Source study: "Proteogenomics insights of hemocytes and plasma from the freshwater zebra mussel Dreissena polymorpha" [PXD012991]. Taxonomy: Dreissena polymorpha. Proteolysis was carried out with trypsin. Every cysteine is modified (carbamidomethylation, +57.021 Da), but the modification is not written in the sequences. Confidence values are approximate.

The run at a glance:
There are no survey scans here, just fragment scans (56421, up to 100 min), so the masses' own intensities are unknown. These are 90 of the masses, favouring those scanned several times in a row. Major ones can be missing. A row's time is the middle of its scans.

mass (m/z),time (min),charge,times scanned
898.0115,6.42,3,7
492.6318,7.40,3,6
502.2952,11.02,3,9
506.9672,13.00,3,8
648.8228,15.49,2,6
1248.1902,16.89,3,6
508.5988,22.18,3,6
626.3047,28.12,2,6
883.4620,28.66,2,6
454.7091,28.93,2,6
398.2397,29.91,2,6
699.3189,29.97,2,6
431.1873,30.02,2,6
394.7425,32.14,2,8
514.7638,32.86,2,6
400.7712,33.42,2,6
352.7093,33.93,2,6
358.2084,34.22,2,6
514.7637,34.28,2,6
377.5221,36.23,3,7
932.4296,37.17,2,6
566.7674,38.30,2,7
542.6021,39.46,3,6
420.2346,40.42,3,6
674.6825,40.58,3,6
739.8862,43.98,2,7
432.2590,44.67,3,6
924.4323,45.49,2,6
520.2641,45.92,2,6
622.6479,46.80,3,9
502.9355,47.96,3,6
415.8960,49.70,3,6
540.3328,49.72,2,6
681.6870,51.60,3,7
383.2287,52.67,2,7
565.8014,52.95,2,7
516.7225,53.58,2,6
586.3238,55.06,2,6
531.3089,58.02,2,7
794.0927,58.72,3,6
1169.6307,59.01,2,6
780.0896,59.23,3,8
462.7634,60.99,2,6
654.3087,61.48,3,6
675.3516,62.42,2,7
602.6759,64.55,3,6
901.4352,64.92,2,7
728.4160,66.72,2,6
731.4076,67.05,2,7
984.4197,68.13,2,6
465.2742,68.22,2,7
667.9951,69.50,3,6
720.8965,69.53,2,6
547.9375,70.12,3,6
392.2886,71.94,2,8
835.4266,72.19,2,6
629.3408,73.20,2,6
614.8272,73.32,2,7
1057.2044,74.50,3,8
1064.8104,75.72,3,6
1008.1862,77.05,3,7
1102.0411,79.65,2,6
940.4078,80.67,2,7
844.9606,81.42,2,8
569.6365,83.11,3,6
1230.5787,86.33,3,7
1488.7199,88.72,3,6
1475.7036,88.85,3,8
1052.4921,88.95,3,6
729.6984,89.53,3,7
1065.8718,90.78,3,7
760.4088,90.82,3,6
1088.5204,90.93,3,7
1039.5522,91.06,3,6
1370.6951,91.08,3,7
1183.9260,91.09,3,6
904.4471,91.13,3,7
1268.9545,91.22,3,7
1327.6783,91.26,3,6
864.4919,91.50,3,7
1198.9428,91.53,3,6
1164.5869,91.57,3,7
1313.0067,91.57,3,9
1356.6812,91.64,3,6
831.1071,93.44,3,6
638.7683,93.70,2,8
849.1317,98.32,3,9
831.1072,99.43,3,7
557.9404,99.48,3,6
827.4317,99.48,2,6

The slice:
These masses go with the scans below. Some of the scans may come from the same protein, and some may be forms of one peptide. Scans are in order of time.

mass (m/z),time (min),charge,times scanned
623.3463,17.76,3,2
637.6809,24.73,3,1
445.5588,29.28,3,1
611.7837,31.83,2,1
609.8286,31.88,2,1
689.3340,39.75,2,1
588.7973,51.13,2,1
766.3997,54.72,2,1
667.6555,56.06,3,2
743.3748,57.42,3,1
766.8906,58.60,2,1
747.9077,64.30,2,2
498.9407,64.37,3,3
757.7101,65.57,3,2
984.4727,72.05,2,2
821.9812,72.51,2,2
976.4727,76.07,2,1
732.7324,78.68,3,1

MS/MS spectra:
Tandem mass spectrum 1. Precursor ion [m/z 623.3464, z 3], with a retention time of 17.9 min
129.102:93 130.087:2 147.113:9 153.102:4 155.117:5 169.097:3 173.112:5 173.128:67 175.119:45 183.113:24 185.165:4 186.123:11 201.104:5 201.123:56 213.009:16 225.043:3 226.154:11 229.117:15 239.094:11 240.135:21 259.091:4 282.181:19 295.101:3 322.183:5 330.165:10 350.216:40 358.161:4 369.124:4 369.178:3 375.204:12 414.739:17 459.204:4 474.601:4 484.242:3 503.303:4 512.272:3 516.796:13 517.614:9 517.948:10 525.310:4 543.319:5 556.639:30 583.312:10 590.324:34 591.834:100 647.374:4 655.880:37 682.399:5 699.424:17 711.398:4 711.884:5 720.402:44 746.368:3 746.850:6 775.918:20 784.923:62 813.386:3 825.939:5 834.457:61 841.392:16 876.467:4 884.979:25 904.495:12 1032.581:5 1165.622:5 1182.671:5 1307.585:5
What each peak is: 175.119 [y(1)], 503.303 [y(4)], 699.424 [y(6)], 350.216 [y(6)++], 414.739 [y(7)++], 591.834 [y(10)++], 655.880 [y(11)++], 720.402 [y(12)++], 784.923 [y(13)++], 834.457 [y(14)++], 556.639 [y(14)+++], 884.979 [y(15)++], 590.324 [y(15)+++], 201.123 [b(2)], 682.399 [y(6)-NH3], 1165.622 [y(10)-NH3], 711.398 [y(12)-H2O++], 711.884 [y(12)-NH3++], 775.918 [y(13)-H2O++], 825.939 [y(14)-NH3++], 876.467 [y(15)-NH3++], 183.113 [b(2)-H2O], 282.181 [b(3)-H2O], 512.272 [b(9)-NH3++], 173.128 [a(2)], 226.154 [internal KP], 229.117 [internal VE], 259.091 [internal EE], 330.165 [internal TVE], 358.161 [internal VEE], 484.242 [internal EEKP], 525.310 [internal PVATR]
Best candidate: VTVEEKPKEEPVATRR, probability 99%

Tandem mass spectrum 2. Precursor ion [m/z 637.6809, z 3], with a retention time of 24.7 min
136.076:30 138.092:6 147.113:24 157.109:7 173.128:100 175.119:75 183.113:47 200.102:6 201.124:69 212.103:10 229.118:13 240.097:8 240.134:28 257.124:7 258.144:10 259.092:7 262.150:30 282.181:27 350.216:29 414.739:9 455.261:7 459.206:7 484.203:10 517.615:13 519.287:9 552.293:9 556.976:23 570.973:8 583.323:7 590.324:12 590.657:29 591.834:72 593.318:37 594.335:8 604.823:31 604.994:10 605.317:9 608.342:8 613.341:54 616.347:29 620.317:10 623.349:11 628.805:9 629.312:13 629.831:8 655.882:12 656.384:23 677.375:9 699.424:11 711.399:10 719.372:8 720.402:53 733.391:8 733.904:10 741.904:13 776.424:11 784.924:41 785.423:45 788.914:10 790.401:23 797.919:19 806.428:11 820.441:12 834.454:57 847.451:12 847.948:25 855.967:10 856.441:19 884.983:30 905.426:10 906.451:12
What each peak is: 175.119 [y(1)], 699.424 [y(6)], 350.216 [y(6)++], 414.739 [y(7)++], 591.834 [y(10)++], 677.375 [y(11)++], 741.904 [y(12)++], 806.428 [y(13)++], 855.967 [y(14)++], 570.973 [y(14)+++], 201.124 [b(2)], 157.109 [y(1)-H2O], 583.323 [y(10)-NH3++], 733.391 [y(12)-NH3++], 797.919 [y(13)-NH3++], 847.451 [y(14)-NH3++], 183.113 [b(2)-H2O], 282.181 [b(3)-H2O], 173.128 [a(2)], 459.206 [internal TVEE]
Best candidate: VTVEEK(carb)PKEEPVATRR, probability 35% or VTVEEKPK(carb)EEPVATRR, probability 30% or (carb)-VTVEEKPKEEPVATRR, probability 5%

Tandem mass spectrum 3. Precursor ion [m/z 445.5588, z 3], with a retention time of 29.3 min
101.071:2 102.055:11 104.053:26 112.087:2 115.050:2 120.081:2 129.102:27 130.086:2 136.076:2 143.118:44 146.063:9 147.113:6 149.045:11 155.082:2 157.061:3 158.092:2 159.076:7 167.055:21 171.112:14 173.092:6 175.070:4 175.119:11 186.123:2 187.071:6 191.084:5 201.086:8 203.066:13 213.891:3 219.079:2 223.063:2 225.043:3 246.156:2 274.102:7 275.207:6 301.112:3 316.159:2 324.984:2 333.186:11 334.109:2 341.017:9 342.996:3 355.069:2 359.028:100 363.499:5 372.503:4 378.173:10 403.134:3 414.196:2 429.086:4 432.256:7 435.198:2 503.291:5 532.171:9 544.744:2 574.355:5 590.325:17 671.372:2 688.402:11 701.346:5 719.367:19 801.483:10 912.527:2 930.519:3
What each peak is: 147.113 [y(1)], 275.207 [y(2)], 574.355 [y(5)], 688.402 [y(6)], 801.483 [y(7)], 930.519 [y(8)], 219.079 [b(2)], 334.109 [b(3)], 129.102 [y(1)-H2O], 130.086 [y(1)-NH3], 671.372 [y(6)-NH3], 191.084 [a(2)], 102.055 [imm. E], 104.053 [imm. M]
Best candidate: MSDAEINEGLKK, probability 99%

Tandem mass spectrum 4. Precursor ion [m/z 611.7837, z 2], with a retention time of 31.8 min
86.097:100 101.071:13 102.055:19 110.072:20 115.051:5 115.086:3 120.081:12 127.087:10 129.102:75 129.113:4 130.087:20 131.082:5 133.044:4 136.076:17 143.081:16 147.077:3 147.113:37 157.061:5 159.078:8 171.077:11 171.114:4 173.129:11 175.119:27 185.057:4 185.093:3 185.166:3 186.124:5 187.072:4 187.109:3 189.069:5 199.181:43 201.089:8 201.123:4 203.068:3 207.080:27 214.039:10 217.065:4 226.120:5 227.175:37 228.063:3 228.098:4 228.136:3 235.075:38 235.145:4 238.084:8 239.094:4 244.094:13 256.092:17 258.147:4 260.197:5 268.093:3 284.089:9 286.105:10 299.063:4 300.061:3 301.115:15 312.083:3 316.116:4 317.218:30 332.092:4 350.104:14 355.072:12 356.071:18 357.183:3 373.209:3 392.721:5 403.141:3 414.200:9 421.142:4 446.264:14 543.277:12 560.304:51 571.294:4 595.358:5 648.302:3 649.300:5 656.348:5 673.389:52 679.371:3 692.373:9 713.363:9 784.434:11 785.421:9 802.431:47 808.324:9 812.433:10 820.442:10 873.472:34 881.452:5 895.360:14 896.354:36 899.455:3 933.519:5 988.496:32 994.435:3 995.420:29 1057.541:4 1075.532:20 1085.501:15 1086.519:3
What each peak is: 147.113 [y(1)], 260.197 [y(2)], 317.218 [y(3)], 446.264 [y(4)], 560.304 [y(5)], 673.389 [y(6)], 802.431 [y(7)], 873.472 [y(8)], 988.496 [y(9)], 1075.532 [y(10)], 235.075 [b(2)], 350.104 [b(3)], 421.142 [b(4)], 129.102 [y(1)-H2O], 130.087 [y(1)-NH3], 543.277 [y(5)-NH3], 171.077 [b(2)-CH4SO], 217.065 [b(2)-H2O], 286.105 [b(3)-CH4SO], 332.092 [b(3)-H2O], 207.080 [a(2)], 159.078 [internal DA-CO], 171.114 [internal GL], 185.057 [internal SD-H2O], 187.072 [internal DA], 201.089 [internal AE], 203.068 [internal SD], 228.136 [internal IN], 244.094 [internal NE], 301.115 [internal NEG], 316.116 [internal DAE], 414.200 [internal INEG], 86.097 [imm. L/I], 102.055 [imm. E]
Best candidate: M(ox)SDAEINEGLK, probability 99%

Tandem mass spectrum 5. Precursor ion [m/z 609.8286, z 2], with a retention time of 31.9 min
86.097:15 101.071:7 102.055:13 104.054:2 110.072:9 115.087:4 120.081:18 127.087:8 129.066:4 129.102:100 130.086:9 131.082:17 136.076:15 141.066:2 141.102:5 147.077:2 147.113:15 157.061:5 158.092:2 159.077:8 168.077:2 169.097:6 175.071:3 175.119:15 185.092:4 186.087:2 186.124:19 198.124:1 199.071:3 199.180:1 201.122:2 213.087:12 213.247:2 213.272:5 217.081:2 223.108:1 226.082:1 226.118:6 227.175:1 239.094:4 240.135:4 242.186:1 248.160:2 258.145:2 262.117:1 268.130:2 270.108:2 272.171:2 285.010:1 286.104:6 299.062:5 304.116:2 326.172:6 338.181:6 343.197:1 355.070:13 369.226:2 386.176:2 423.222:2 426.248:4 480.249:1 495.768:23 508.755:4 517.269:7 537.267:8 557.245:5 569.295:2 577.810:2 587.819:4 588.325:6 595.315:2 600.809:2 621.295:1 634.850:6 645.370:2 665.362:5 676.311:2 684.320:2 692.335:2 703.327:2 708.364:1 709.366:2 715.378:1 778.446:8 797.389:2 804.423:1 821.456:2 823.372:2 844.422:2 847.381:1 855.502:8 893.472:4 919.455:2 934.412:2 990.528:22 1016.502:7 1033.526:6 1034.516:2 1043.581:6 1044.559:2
What each peak is: 147.113 [y(1)], 423.222 [y(3)], 537.267 [y(4)], 708.364 [y(5)], 821.456 [y(6)], 1033.526 [y(8)], 517.269 [y(8)++], 186.124 [b(2)], 129.102 [y(1)-H2O], 130.086 [y(1)-NH3], 258.145 [y(2)-H2O], 804.423 [y(6)-NH3], 919.455 [y(7)-NH3], 1016.502 [y(8)-NH3], 508.755 [y(8)-NH3++], 169.097 [b(2)-NH3], 665.362 [b(6)-NH3], 326.172 [internal PDI], 86.097 [imm. L/I], 102.055 [imm. E], 120.081 [imm. F]
Best candidate: GKPDIK(carb)NFEK, probability 65%

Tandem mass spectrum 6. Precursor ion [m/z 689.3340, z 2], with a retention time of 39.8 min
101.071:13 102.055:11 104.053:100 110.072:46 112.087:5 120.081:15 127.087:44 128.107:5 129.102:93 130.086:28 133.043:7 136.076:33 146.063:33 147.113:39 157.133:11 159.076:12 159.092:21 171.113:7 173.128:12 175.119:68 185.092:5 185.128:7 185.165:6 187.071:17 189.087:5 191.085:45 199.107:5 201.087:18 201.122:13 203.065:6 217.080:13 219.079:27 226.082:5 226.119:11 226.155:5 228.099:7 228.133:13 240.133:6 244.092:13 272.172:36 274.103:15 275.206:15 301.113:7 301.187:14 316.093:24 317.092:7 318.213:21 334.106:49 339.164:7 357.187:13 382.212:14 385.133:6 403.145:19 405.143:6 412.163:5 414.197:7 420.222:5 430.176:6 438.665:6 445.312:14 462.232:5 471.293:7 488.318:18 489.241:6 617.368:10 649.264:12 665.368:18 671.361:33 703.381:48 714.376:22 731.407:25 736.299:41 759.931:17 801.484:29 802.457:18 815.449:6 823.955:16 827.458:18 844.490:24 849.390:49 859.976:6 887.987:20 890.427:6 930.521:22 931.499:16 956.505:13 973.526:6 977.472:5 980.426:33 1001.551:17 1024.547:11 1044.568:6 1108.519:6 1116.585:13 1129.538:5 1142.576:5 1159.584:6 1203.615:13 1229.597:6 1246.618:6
Against scan 3, this peptide measures about 43.00 Da heavier. The peaks in common include scan 3's b(2), b(3) and y(1). Moved by the same mass: scan 3's y(2) to 318.213, y(6) to 731.407, y(7) to 844.490, y(8) to 973.526.
What each peak is: 147.113 [y(1)], 318.213 [y(2)], 488.318 [y(4)], 731.407 [y(6)], 844.490 [y(7)], 973.526 [y(8)], 1044.568 [y(9)], 1159.584 [y(10)], 1246.618 [y(11)], 219.079 [b(2)], 334.106 [b(3)], 405.143 [b(4)], 129.102 [y(1)-H2O], 130.086 [y(1)-NH3], 301.187 [y(2)-NH3], 471.293 [y(4)-NH3], 714.376 [y(6)-NH3], 827.458 [y(7)-NH3], 956.505 [y(8)-NH3], 1142.576 [y(10)-NH3], 1229.597 [y(11)-NH3], 316.093 [b(3)-H2O], 191.085 [a(2)], 274.103 [internal SDA], 301.113 [internal NEG], 403.145 [internal SDAE], 414.197 [internal INEG], 102.055 [imm. E], 104.053 [imm. M]
Best candidate: MSDAEINEGLK(carb)K, probability 90%

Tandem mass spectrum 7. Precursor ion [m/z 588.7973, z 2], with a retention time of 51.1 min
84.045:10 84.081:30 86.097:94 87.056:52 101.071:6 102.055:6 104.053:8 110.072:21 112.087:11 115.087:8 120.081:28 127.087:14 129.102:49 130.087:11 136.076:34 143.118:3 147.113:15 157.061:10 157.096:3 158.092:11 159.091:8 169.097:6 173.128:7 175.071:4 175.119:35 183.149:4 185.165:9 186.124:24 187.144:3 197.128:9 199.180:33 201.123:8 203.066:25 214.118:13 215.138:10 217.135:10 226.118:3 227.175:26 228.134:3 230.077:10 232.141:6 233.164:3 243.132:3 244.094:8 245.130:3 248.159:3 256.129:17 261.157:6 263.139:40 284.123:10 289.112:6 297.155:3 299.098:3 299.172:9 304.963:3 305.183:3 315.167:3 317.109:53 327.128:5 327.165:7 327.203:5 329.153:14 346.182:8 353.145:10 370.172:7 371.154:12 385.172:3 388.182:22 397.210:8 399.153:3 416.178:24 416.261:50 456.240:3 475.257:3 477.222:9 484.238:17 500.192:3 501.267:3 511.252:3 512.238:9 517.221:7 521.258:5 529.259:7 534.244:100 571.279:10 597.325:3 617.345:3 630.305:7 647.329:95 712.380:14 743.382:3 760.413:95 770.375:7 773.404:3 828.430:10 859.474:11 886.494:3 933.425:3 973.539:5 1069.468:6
What each peak is: 175.119 [y(1)], 232.141 [y(2)], 346.182 [y(3)], 477.222 [y(4)], 534.244 [y(5)], 647.329 [y(6)], 760.413 [y(7)], 859.474 [y(8)], 203.066 [b(2)], 317.109 [b(3)], 416.178 [b(4)], 529.259 [b(5)], 158.092 [y(1)-NH3], 329.153 [y(3)-NH3], 517.221 [y(5)-NH3], 630.305 [y(6)-NH3], 743.382 [y(7)-NH3], 299.098 [b(3)-H2O], 399.153 [b(4)-NH3], 511.252 [b(5)-H2O], 512.238 [b(5)-NH3], 175.071 [a(2)], 289.112 [a(3)], 388.182 [a(4)], 501.267 [a(5)], 186.124 [internal NV-CO], 199.180 [internal LL-CO], 214.118 [internal NV], 227.175 [internal LL], 230.077 [internal DN], 327.203 [internal NVL], 86.097 [imm. L/I], 87.056 [imm. N], 104.053 [imm. M], 112.087 [imm. R-NH3]
Best candidate: SDNVLLGMNGR with an M+1 precursor, probability 99%

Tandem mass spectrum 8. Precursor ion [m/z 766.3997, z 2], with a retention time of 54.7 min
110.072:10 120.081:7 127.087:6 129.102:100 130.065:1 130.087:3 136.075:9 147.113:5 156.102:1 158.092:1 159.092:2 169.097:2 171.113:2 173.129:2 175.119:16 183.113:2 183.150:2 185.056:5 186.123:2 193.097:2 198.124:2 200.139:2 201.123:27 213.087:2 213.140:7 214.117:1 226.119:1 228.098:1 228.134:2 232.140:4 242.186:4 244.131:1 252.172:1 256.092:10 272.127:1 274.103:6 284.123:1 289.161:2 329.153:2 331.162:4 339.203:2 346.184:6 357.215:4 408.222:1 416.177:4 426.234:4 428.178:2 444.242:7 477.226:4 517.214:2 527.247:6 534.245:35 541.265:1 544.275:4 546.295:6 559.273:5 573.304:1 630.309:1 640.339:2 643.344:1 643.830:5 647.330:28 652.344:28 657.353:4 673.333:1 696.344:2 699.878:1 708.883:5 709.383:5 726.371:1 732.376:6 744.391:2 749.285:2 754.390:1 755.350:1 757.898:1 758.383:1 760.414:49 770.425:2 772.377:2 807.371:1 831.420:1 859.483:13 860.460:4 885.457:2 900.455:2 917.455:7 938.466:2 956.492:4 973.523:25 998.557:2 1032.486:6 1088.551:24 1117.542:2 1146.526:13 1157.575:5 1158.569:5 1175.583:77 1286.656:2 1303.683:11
What each peak is: 175.119 [y(1)], 232.140 [y(2)], 346.184 [y(3)], 477.226 [y(4)], 534.245 [y(5)], 647.330 [y(6)], 760.414 [y(7)], 859.483 [y(8)], 973.523 [y(9)], 1088.551 [y(10)], 1175.583 [y(11)], 1303.683 [y(12)], 652.344 [y(12)++], 708.883 [y(13)++], 357.215 [b(3)], 444.242 [b(4)], 559.273 [b(5)], 772.377 [b(7)], 885.457 [b(8)], 998.557 [b(9)], 158.092 [y(1)-NH3], 329.153 [y(3)-NH3], 517.214 [y(5)-NH3], 630.309 [y(6)-NH3], 956.492 [y(9)-NH3], 1157.575 [y(11)-H2O], 1158.569 [y(11)-NH3], 1286.656 [y(12)-NH3], 643.344 [y(12)-H2O++], 643.830 [y(12)-NH3++], 699.878 [y(13)-H2O++], 339.203 [b(3)-H2O], 426.234 [b(4)-H2O], 541.265 [b(5)-H2O], 755.350 [b(7)-NH3], 201.123 [a(2)], 744.391 [a(7)], 171.113 [internal LG], 186.123 [internal NV-CO], 214.117 [internal NV], 242.186 [internal IK], 331.162 [internal KSD], 416.177 [internal SDNV], 709.383 [y(13)++ iso1]
Best candidate: DIKSDNVLLGMNGR, probability 99%

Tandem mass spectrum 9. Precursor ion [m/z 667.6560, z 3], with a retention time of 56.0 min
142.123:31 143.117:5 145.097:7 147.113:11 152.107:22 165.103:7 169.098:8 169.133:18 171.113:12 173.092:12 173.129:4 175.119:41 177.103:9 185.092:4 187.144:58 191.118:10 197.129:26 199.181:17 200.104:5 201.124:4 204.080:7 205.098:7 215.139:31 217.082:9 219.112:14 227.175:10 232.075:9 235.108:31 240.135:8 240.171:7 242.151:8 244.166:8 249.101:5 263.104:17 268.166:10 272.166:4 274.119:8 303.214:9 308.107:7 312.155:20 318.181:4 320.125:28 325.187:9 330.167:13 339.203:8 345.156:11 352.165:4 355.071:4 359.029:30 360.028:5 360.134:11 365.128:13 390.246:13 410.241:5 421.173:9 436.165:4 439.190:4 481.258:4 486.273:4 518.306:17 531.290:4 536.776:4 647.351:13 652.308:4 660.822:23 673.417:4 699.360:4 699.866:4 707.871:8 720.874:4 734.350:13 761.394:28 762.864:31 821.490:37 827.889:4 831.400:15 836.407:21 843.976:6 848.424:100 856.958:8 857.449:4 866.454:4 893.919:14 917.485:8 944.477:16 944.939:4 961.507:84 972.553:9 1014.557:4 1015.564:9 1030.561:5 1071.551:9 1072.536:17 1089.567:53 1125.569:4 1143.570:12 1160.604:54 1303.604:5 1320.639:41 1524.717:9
What each peak is: 175.119 [y(1)], 303.214 [y(2)], 390.246 [y(3)], 518.306 [y(4)], 647.351 [y(5)], 761.394 [y(6)], 848.424 [y(7)], 961.507 [y(8)], 481.258 [y(8)++], 1089.567 [y(9)], 1160.604 [y(10)], 1320.639 [y(11)], 660.822 [y(11)++], 734.350 [y(12)++], 1524.717 [y(13)], 762.864 [y(13)++], 836.407 [y(14)++], 893.919 [y(15)++], 215.139 [b(2)], 330.167 [b(3)], 831.400 [y(7)-NH3], 944.477 [y(8)-NH3], 1071.551 [y(9)-H2O], 1072.536 [y(9)-NH3], 536.776 [y(9)-NH3++], 1143.570 [y(10)-NH3], 1303.604 [y(11)-NH3], 652.308 [y(11)-NH3++], 827.889 [y(14)-NH3++], 197.129 [b(2)-H2O], 312.155 [b(3)-H2O], 187.144 [a(2)], 173.129 [internal LS-CO], 177.103 [internal FG-CO], 200.104 [internal AQ], 201.124 [internal LS], 204.080 [internal CA-CO], 205.098 [internal FG], 217.082 [internal TD], 232.075 [internal CA], 235.108 [internal DF-CO], 242.151 [internal QL], 263.104 [internal DF], 308.107 [internal FC], 320.125 [internal DFG], 352.165 [internal FGF], 360.134 [internal CAQ], 365.128 [internal GFC], 421.173 [internal TDFG], 436.165 [internal GFCA]
Best candidate: LTDFGFCAQLSNEQSKR, probability 99%

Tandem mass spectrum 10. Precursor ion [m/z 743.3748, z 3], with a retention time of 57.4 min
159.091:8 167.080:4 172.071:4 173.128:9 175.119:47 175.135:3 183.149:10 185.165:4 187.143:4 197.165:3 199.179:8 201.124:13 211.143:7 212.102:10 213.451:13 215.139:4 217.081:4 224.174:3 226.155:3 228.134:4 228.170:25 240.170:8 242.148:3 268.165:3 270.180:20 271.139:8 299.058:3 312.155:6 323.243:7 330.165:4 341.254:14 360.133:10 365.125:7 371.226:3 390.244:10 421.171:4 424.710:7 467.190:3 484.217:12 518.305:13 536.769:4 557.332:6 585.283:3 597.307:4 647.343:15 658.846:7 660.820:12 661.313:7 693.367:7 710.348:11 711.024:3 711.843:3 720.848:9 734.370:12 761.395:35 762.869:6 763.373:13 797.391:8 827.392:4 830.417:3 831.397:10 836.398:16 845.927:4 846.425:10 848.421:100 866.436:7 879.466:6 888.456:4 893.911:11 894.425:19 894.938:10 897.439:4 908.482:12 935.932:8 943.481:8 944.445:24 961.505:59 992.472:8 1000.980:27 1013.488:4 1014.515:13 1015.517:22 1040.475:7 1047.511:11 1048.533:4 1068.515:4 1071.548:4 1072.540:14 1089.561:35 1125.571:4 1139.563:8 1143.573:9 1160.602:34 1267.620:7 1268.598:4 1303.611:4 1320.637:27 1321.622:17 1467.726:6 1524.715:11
Compared with scan 9, this peptide measures about 227.16 Da heavier. Shared peaks include scan 9's y(9), y(10), y(11), y(11)++, y(13), y(13)++, y(14)++ and y(15)++. Moved by the same mass: that scan's b(3) to 557.332 (b(5) here).
What each peak is: 175.119 [y(1)], 390.244 [y(3)], 518.305 [y(4)], 647.343 [y(5)], 761.395 [y(6)], 848.421 [y(7)], 424.710 [y(7)++], 961.505 [y(8)], 1089.561 [y(9)], 1160.602 [y(10)], 1320.637 [y(11)], 660.820 [y(11)++], 1524.715 [y(13)], 762.869 [y(13)++], 836.398 [y(14)++], 893.911 [y(15)++], 944.445 [y(16)++], 1000.980 [y(17)++], 710.348 [y(18)+++], 228.170 [b(2)], 341.254 [b(3)], 557.332 [b(5)], 908.482 [b(8)], 1068.515 [b(9)], 1139.563 [b(10)], 1267.620 [b(11)], 1467.726 [b(13)], 734.370 [b(13)++], 830.417 [y(7)-H2O], 831.397 [y(7)-NH3], 943.481 [y(8)-H2O], 1071.548 [y(9)-H2O], 1072.540 [y(9)-NH3], 536.769 [y(9)-NH3++], 1143.573 [y(10)-NH3], 1303.611 [y(11)-NH3], 827.392 [y(14)-H2O++], 935.932 [y(16)-NH3++], 992.472 [y(17)-NH3++], 211.143 [b(2)-NH3], 323.243 [b(3)-H2O], 173.128 [internal LS-CO], 187.143 [internal LT-CO], 201.124 [internal LS], 215.139 [internal LT], 217.081 [internal TD], 242.148 [internal QL], 312.155 [internal LTD-H2O], 330.165 [internal LTD], 360.133 [internal CAQ], 365.125 [internal GFC], 421.171 [internal TDFG], 467.190 [internal DFGF]
Best candidate: VKLTDFGFCAQLSNEQSKR, probability 99%

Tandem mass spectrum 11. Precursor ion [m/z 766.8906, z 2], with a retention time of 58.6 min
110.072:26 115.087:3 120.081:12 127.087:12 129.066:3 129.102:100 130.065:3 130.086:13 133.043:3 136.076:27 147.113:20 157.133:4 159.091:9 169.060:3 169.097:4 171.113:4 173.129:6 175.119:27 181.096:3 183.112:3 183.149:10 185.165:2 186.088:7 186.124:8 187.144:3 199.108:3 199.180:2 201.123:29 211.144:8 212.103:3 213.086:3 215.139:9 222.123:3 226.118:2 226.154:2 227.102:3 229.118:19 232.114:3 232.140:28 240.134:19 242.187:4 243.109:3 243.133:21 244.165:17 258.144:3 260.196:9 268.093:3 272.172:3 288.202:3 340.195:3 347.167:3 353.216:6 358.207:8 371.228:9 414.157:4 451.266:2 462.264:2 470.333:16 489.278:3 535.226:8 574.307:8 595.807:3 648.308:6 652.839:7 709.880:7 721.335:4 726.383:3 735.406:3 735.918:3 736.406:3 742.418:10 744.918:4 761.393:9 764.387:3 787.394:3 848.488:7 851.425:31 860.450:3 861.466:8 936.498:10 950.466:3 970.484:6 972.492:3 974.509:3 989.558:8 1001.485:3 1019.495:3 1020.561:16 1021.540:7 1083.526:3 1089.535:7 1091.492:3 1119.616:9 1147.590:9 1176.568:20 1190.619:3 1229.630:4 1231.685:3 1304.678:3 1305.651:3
Against scan 8, this peptide measures about 0.98 Da heavier. The peaks in common include that scan's y(1) and y(2). Shifted by that mass: that scan's y(3) to 347.167, y(5) to 535.226, y(6) to 648.308, y(7) to 761.393, y(9) to 974.509.
What each peak is: 175.119 [y(1)], 232.140 [y(2)], 347.167 [y(3)], 535.226 [y(5)], 648.308 [y(6)], 761.393 [y(7)], 974.509 [y(9)], 1089.535 [y(10)], 1176.568 [y(11)], 652.839 [y(12)++], 229.118 [b(2)], 201.123 [a(2)]
Best candidate: DIKSDNVLLGMN(deam)GR, probability 99%

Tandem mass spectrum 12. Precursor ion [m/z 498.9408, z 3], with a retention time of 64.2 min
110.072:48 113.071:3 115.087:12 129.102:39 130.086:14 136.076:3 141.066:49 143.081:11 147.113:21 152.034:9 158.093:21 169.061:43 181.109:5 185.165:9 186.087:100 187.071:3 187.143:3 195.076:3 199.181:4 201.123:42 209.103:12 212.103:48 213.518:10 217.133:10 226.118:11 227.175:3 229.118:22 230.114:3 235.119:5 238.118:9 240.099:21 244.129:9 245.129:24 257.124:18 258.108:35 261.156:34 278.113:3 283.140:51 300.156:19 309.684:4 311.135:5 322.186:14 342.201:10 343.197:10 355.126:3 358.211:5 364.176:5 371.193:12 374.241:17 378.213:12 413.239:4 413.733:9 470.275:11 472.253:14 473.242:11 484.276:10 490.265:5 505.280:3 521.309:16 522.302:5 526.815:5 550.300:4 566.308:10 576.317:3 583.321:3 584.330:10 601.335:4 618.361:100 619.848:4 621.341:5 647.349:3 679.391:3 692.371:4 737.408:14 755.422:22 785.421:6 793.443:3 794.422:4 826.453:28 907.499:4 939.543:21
What each peak is: 147.113 [y(1)], 261.156 [y(2)], 374.241 [y(3)], 521.309 [y(4)], 618.361 [y(5)], 309.684 [y(5)++], 755.422 [y(6)], 378.213 [y(6)++], 826.453 [y(7)], 413.733 [y(7)++], 939.543 [y(8)], 470.275 [y(8)++], 526.815 [y(9)++], 584.330 [y(10)++], 619.848 [y(11)++], 186.087 [b(2)], 257.124 [b(3)], 129.102 [y(1)-H2O], 130.086 [y(1)-NH3], 244.129 [y(2)-NH3], 601.335 [y(5)-NH3], 169.061 [b(2)-NH3], 240.099 [b(3)-NH3], 311.135 [b(4)-NH3], 158.093 [a(2)], 115.087 [internal AA-CO], 143.081 [internal AA], 181.109 [internal AH-CO], 187.071 [internal AD], 199.181 [internal LL-CO], 201.123 [internal DL-CO], 209.103 [internal AH], 217.133 [internal PF-CO], 227.175 [internal LL], 229.118 [internal DL], 235.119 [internal HP], 245.129 [internal PF], 258.108 [internal AAD], 300.156 [internal ADL], 322.186 [internal LAH], 342.201 [internal DLL], 358.211 [internal PFL], 371.193 [internal AADL], 413.239 [internal ADLL], 472.253 [internal PFLN], 110.072 [imm. H]
Best candidate: ANAADLLAHPFLNK, probability 99%

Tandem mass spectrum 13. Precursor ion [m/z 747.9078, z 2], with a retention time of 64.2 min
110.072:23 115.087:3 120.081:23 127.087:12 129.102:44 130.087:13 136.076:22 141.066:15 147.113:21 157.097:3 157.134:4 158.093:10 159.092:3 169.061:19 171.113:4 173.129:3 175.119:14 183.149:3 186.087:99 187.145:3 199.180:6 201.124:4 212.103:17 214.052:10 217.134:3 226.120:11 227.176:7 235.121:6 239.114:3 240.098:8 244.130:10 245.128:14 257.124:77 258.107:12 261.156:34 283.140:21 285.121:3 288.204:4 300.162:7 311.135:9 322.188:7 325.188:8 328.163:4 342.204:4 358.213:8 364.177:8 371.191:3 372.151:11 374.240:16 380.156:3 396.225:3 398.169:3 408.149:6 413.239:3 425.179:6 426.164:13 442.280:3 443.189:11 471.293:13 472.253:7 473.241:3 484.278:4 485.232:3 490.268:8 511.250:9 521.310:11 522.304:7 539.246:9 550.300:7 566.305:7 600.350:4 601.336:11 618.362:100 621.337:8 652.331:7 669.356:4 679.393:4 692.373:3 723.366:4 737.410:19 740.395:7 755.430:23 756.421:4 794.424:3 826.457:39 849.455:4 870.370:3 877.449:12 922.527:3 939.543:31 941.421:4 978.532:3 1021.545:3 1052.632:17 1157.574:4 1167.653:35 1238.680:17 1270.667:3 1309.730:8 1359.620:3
The same neutral mass as scan 12, at another charge and at about the same time. The peaks in common include that scan's y(1), y(2), y(3), y(4), y(5), y(6), y(7) and y(8).
What each peak is: 147.113 [y(1)], 261.156 [y(2)], 374.240 [y(3)], 521.310 [y(4)], 618.362 [y(5)], 755.430 [y(6)], 826.457 [y(7)], 939.543 [y(8)], 1052.632 [y(9)], 1167.653 [y(10)], 1238.680 [y(11)], 1309.730 [y(12)], 186.087 [b(2)], 257.124 [b(3)], 328.163 [b(4)], 443.189 [b(5)], 669.356 [b(7)], 740.395 [b(8)], 877.449 [b(9)], 129.102 [y(1)-H2O], 130.087 [y(1)-NH3], 244.130 [y(2)-NH3], 601.336 [y(5)-NH3], 922.527 [y(8)-NH3], 169.061 [b(2)-NH3], 239.114 [b(3)-H2O], 240.098 [b(3)-NH3], 311.135 [b(4)-NH3], 425.179 [b(5)-H2O], 426.164 [b(5)-NH3], 539.246 [b(6)-NH3], 652.331 [b(7)-NH3], 723.366 [b(8)-NH3], 158.093 [a(2)], 849.455 [a(9)], 199.180 [internal LL-CO], 217.134 [internal PF-CO], 227.176 [internal LL], 235.121 [internal HP], 245.128 [internal PF], 258.107 [internal AAD], 322.188 [internal LAH], 342.204 [internal DLL], 358.213 [internal PFL], 371.191 [internal AADL], 372.151 [internal NAAD], 413.239 [internal ADLL], 472.253 [internal PFLN], 110.072 [imm. H], 120.081 [imm. F]
Best candidate: ANAADLLAHPFLNK, probability 98%

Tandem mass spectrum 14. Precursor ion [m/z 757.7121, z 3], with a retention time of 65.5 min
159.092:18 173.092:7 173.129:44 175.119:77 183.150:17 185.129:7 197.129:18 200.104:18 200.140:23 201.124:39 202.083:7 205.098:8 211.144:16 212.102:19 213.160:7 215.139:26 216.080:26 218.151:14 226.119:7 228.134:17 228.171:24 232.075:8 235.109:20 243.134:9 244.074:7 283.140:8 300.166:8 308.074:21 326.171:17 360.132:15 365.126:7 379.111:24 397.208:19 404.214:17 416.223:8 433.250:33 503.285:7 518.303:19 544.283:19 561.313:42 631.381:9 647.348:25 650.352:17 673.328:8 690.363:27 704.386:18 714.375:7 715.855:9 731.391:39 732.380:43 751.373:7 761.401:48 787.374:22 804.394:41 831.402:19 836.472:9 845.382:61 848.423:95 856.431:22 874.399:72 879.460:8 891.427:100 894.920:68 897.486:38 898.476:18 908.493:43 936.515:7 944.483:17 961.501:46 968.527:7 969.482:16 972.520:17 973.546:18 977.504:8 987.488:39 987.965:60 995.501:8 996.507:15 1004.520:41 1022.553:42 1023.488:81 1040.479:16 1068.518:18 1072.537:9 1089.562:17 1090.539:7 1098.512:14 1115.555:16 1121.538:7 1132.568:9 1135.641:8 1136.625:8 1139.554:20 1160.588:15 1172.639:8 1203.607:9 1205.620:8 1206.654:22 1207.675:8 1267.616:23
Compared with scan 10, this peptide measures about 43.01 Da heavier. Recurring here: scan 10's b(2), b(8), b(9), b(10), b(11) and y(1). Moved by the same mass: that scan's y(3) to 433.250, y(4) to 561.313, y(6) to 804.394, y(7) to 891.427, y(8) to 1004.520.
What each peak is: 175.119 [y(1)], 433.250 [y(3)], 561.313 [y(4)], 804.394 [y(6)], 891.427 [y(7)], 1004.520 [y(8)], 1132.568 [y(9)], 1203.607 [y(10)], 228.171 [b(2)], 908.493 [b(8)], 1068.518 [b(9)], 1139.554 [b(10)], 1267.616 [b(11)], 416.223 [y(3)-NH3], 544.283 [y(4)-NH3], 673.328 [y(5)-NH3], 787.374 [y(6)-NH3], 874.399 [y(7)-NH3], 987.488 [y(8)-NH3], 1115.555 [y(9)-NH3], 211.144 [b(2)-NH3], 1121.538 [b(10)-H2O], 360.132 [internal CAQ], 365.126 [internal GFC]
Best candidate: VKLTDFGFCAQLSNEQSK(carb)R, probability 90%

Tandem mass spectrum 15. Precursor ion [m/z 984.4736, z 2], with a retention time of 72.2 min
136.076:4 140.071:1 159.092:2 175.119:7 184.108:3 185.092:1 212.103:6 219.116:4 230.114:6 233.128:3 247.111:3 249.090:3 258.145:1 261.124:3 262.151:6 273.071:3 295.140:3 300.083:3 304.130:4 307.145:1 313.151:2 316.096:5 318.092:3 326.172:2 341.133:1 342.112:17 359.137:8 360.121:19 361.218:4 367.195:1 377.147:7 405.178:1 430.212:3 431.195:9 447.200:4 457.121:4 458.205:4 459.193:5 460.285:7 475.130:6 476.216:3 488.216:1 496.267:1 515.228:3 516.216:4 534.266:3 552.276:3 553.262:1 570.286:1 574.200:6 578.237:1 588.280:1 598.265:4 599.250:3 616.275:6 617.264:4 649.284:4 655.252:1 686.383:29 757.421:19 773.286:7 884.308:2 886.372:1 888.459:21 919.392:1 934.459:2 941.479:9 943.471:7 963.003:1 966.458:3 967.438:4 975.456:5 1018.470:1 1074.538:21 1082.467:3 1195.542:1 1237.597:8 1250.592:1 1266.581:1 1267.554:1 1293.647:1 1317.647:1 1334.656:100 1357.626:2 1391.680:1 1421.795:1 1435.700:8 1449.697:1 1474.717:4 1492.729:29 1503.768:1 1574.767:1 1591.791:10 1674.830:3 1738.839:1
What each peak is: 175.119 [y(1)], 262.151 [y(2)], 361.218 [y(3)], 460.285 [y(4)], 686.383 [y(6)], 757.421 [y(7)], 888.459 [y(8)], 1074.538 [y(9)], 1237.597 [y(10)], 1334.656 [y(11)], 1435.700 [y(12)], 1492.729 [y(13)], 1591.791 [y(14)], 1738.839 [y(15)], 230.114 [b(2)], 377.147 [b(3)], 476.216 [b(4)], 1474.717 [y(13)-H2O], 1574.767 [y(14)-NH3], 1674.830 [y(15)-CH4SO], 212.103 [b(2)-H2O], 313.151 [b(3)-CH4SO], 359.137 [b(3)-H2O], 360.121 [b(3)-NH3], 458.205 [b(4)-H2O], 459.193 [b(4)-NH3], 515.228 [b(5)-H2O], 516.216 [b(5)-NH3], 570.286 [b(6)-CH4SO], 616.275 [b(6)-H2O], 617.264 [b(6)-NH3], 975.456 [prec-H2O++], 219.116 [internal M(ox)V-CO], 233.128 [internal PY-CO], 247.111 [internal M(ox)V], 249.090 [internal TM(ox)], 258.145 [internal VGT], 261.124 [internal PY], 304.130 [internal M(ox)VG], 326.172 [internal PEV], 405.178 [internal TM(ox)VG], 447.200 [internal PYW], 136.076 [imm. Y], 159.092 [imm. W]
Best candidate: QTM(ox)VGTPYWMAPEVVSR, probability 99%

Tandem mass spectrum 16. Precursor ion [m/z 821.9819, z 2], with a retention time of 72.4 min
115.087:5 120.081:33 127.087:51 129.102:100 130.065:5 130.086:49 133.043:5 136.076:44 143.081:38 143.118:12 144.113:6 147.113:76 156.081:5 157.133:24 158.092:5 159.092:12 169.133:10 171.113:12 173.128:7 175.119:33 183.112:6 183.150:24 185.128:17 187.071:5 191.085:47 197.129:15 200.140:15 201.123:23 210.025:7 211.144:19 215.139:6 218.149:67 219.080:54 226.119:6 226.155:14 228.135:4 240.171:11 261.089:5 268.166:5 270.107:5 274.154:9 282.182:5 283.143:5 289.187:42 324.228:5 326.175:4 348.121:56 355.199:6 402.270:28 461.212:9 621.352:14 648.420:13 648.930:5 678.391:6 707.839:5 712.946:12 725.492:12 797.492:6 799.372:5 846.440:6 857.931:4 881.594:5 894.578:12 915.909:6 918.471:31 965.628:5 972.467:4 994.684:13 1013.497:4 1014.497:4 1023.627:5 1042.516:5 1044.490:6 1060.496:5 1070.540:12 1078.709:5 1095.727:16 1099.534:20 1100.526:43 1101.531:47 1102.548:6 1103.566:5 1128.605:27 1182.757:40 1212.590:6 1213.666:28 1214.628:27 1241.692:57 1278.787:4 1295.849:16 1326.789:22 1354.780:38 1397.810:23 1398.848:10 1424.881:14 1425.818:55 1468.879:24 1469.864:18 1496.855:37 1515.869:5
What each peak is: 147.113 [y(1)], 218.149 [y(2)], 289.187 [y(3)], 402.270 [y(4)], 725.492 [y(7)], 881.594 [y(8)], 994.684 [y(9)], 1095.727 [y(10)], 1182.757 [y(11)], 1295.849 [y(12)], 648.420 [y(12)++], 1424.881 [y(13)], 712.946 [y(13)++], 219.080 [b(2)], 348.121 [b(3)], 461.212 [b(4)], 918.471 [b(8)], 1128.605 [b(10)], 1241.692 [b(11)], 621.352 [b(11)++], 1354.780 [b(12)], 1425.818 [b(13)], 1496.855 [b(14)], 129.102 [y(1)-H2O], 130.086 [y(1)-NH3], 200.140 [y(2)-H2O], 201.123 [y(2)-NH3], 1078.709 [y(10)-NH3], 191.085 [a(2)], 1326.789 [a(12)], 1397.810 [a(13)], 115.087 [internal AA-CO], 143.081 [internal AA], 157.133 [internal LA-CO], 183.150 [internal PL-CO], 185.128 [internal LA], 197.129 [internal TL-H2O], 211.144 [internal PL], 215.139 [internal TL], 261.089 [internal ME], 324.228 [internal PLI]
Best candidate: SMELSTLRPLILAAK, probability 99%

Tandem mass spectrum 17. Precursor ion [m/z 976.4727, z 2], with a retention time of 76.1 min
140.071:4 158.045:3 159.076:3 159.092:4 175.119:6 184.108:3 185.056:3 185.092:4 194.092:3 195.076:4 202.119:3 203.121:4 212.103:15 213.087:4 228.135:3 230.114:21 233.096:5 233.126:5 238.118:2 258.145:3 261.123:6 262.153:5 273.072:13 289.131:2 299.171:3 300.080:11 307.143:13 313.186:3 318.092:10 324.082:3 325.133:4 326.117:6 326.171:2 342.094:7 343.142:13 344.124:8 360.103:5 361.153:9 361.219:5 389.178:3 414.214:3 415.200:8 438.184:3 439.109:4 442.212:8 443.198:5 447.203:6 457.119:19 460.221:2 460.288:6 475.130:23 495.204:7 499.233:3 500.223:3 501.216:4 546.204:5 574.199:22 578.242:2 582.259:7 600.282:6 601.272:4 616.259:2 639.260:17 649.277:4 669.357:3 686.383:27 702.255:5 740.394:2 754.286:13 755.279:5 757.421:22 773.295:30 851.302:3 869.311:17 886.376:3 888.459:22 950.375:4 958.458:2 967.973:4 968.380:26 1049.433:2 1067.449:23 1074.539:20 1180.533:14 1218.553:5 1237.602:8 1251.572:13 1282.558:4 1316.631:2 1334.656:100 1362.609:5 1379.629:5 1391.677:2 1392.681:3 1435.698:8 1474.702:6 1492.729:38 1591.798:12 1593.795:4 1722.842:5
Compared with scan 15, the neutral mass is about 16.00 Da lighter. Shared peaks include scan 15's y(7), y(8), y(9), y(10), y(11), y(12), y(13) and y(14). Moved by the same mass: that scan's b(3) to 361.153, b(4) to 460.221, y(15) to 1722.842.
What each peak is: 175.119 [y(1)], 262.153 [y(2)], 361.219 [y(3)], 460.288 [y(4)], 686.383 [y(6)], 757.421 [y(7)], 888.459 [y(8)], 1074.539 [y(9)], 1237.602 [y(10)], 1334.656 [y(11)], 1435.698 [y(12)], 1492.729 [y(13)], 1591.798 [y(14)], 1722.842 [y(15)], 230.114 [b(2)], 361.153 [b(3)], 460.221 [b(4)], 669.357 [y(6)-NH3], 740.394 [y(7)-NH3], 1316.631 [y(11)-H2O], 1474.702 [y(13)-H2O], 212.103 [b(2)-H2O], 213.087 [b(2)-NH3], 343.142 [b(3)-H2O], 344.124 [b(3)-NH3], 442.212 [b(4)-H2O], 443.198 [b(4)-NH3], 499.233 [b(5)-H2O], 500.223 [b(5)-NH3], 600.282 [b(6)-H2O], 601.272 [b(6)-NH3], 202.119 [a(2)], 159.076 [internal GT], 233.096 [internal TM], 233.126 [internal PY-CO], 258.145 [internal VGT], 261.123 [internal PY], 326.171 [internal PEV], 447.203 [internal PYW], 578.242 [internal PYWM], 649.277 [internal PYWMA], 159.092 [imm. W]
Best candidate: QTMVGTPYWMAPEVVSR, probability 99%

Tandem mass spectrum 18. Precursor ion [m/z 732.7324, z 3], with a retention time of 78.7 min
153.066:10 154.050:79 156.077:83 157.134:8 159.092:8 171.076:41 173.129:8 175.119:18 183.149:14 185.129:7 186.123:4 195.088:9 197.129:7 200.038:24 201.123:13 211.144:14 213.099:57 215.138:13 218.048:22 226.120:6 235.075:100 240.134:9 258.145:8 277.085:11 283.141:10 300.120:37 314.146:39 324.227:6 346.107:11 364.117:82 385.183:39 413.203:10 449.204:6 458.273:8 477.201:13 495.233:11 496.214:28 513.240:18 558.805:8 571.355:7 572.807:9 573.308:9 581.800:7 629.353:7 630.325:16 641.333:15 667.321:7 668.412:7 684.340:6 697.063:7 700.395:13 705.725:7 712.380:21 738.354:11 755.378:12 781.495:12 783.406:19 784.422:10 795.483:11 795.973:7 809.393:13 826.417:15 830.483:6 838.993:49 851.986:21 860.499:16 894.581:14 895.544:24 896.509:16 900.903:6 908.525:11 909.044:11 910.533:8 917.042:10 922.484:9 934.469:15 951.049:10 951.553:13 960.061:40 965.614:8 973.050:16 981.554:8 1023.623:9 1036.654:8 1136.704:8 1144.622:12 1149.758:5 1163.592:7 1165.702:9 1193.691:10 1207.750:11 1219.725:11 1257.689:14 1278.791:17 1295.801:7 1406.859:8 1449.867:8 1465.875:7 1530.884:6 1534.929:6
What each peak is: 156.077 [y(1)], 213.099 [y(2)], 314.146 [y(3)], 385.183 [y(4)], 513.240 [y(5)], 684.340 [y(6)], 755.378 [y(7)], 826.417 [y(8)], 860.499 [y(16)++], 917.042 [y(17)++], 981.554 [y(18)++], 235.075 [b(2)], 364.117 [b(3)], 477.201 [b(4)], 934.469 [b(8)], 572.807 [b(10)++], 1257.689 [b(11)], 629.353 [b(11)++], 195.088 [y(2)-H2O], 495.233 [y(5)-H2O], 496.214 [y(5)-NH3], 667.321 [y(6)-NH3], 738.354 [y(7)-NH3], 809.393 [y(8)-NH3], 922.484 [y(9)-NH3], 851.986 [y(16)-NH3++], 908.525 [y(17)-NH3++], 973.050 [y(18)-NH3++], 171.076 [b(2)-CH4SO], 300.120 [b(3)-CH4SO], 346.107 [b(3)-H2O], 413.203 [b(4)-CH4SO], 1193.691 [b(11)-CH4SO], 449.204 [a(4)], 157.134 [internal LA-CO], 173.129 [internal LS-CO], 183.149 [internal PL-CO], 185.129 [internal LA], 197.129 [internal TL-H2O], 201.123 [internal LS], 211.144 [internal PL], 215.138 [internal TL], 277.085 [internal M(ox)E], 324.227 [internal PLI], 458.273 [internal STLR], 573.308 [b(10)++ iso1]
Best candidate: SM(ox)ELSTLRPLILAAK(carb)QATGH, probability 90%

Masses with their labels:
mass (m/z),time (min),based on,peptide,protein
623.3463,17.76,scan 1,VTVEEKPKEEPVATRR,non-specific serine/threonine protein kinase (A0A9D4MPZ4)
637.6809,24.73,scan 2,VTVEEK(carb)PKEEPVATRR (only a guess),"non-specific serine/threonine protein kinase (A0A9D4MPZ4), if the peptide is right"
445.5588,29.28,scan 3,MSDAEINEGLKK,non-specific serine/threonine protein kinase (A0A9D4MPZ4)
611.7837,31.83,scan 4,M(ox)SDAEINEGLK,non-specific serine/threonine protein kinase (A0A9D4MPZ4)
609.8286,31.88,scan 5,GKPDIK(carb)NFEK (uncertain),"non-specific serine/threonine protein kinase (A0A9D4MPZ4), if the peptide is right"
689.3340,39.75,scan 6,MSDAEINEGLK(carb)K,non-specific serine/threonine protein kinase (A0A9D4MPZ4)
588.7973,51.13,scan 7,SDNVLLGMNGR with an M+1 precursor,non-specific serine/threonine protein kinase (A0A9D4MPZ4)
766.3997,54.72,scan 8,DIKSDNVLLGMNGR,non-specific serine/threonine protein kinase (A0A9D4MPZ4)
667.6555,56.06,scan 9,LTDFGFCAQLSNEQSKR,non-specific serine/threonine protein kinase (A0A9D4MPZ4)
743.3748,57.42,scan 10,VKLTDFGFCAQLSNEQSKR,non-specific serine/threonine protein kinase (A0A9D4MPZ4)
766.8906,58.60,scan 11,DIKSDNVLLGMN(deam)GR,non-specific serine/threonine protein kinase (A0A9D4MPZ4)
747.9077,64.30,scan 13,ANAADLLAHPFLNK,non-specific serine/threonine protein kinase (A0A9D4MPZ4)
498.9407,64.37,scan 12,ANAADLLAHPFLNK,non-specific serine/threonine protein kinase (A0A9D4MPZ4)
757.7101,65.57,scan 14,VKLTDFGFCAQLSNEQSK(carb)R,non-specific serine/threonine protein kinase (A0A9D4MPZ4)
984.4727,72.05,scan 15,QTM(ox)VGTPYWMAPEVVSR,non-specific serine/threonine protein kinase (A0A9D4MPZ4)
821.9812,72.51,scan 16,SMELSTLRPLILAAK,non-specific serine/threonine protein kinase (A0A9D4MPZ4)
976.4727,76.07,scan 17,QTMVGTPYWMAPEVVSR,non-specific serine/threonine protein kinase (A0A9D4MPZ4)
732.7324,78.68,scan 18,SM(ox)ELSTLRPLILAAK(carb)QATGH,non-specific serine/threonine protein kinase (A0A9D4MPZ4)

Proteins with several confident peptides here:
- Scans 1, 3, 4, 6, 7, 8, 9, 10, 11, 12, 13, 14, 15, 16, 17 and 18: 11 peptides of non-specific serine/threonine protein kinase (DPMN_004239, A0A9D4MPZ4). These scans cover residues 166-181, 188-199, 332-381 and 453-486 of its 486 residues. Scans 2 and 5 may belong here too.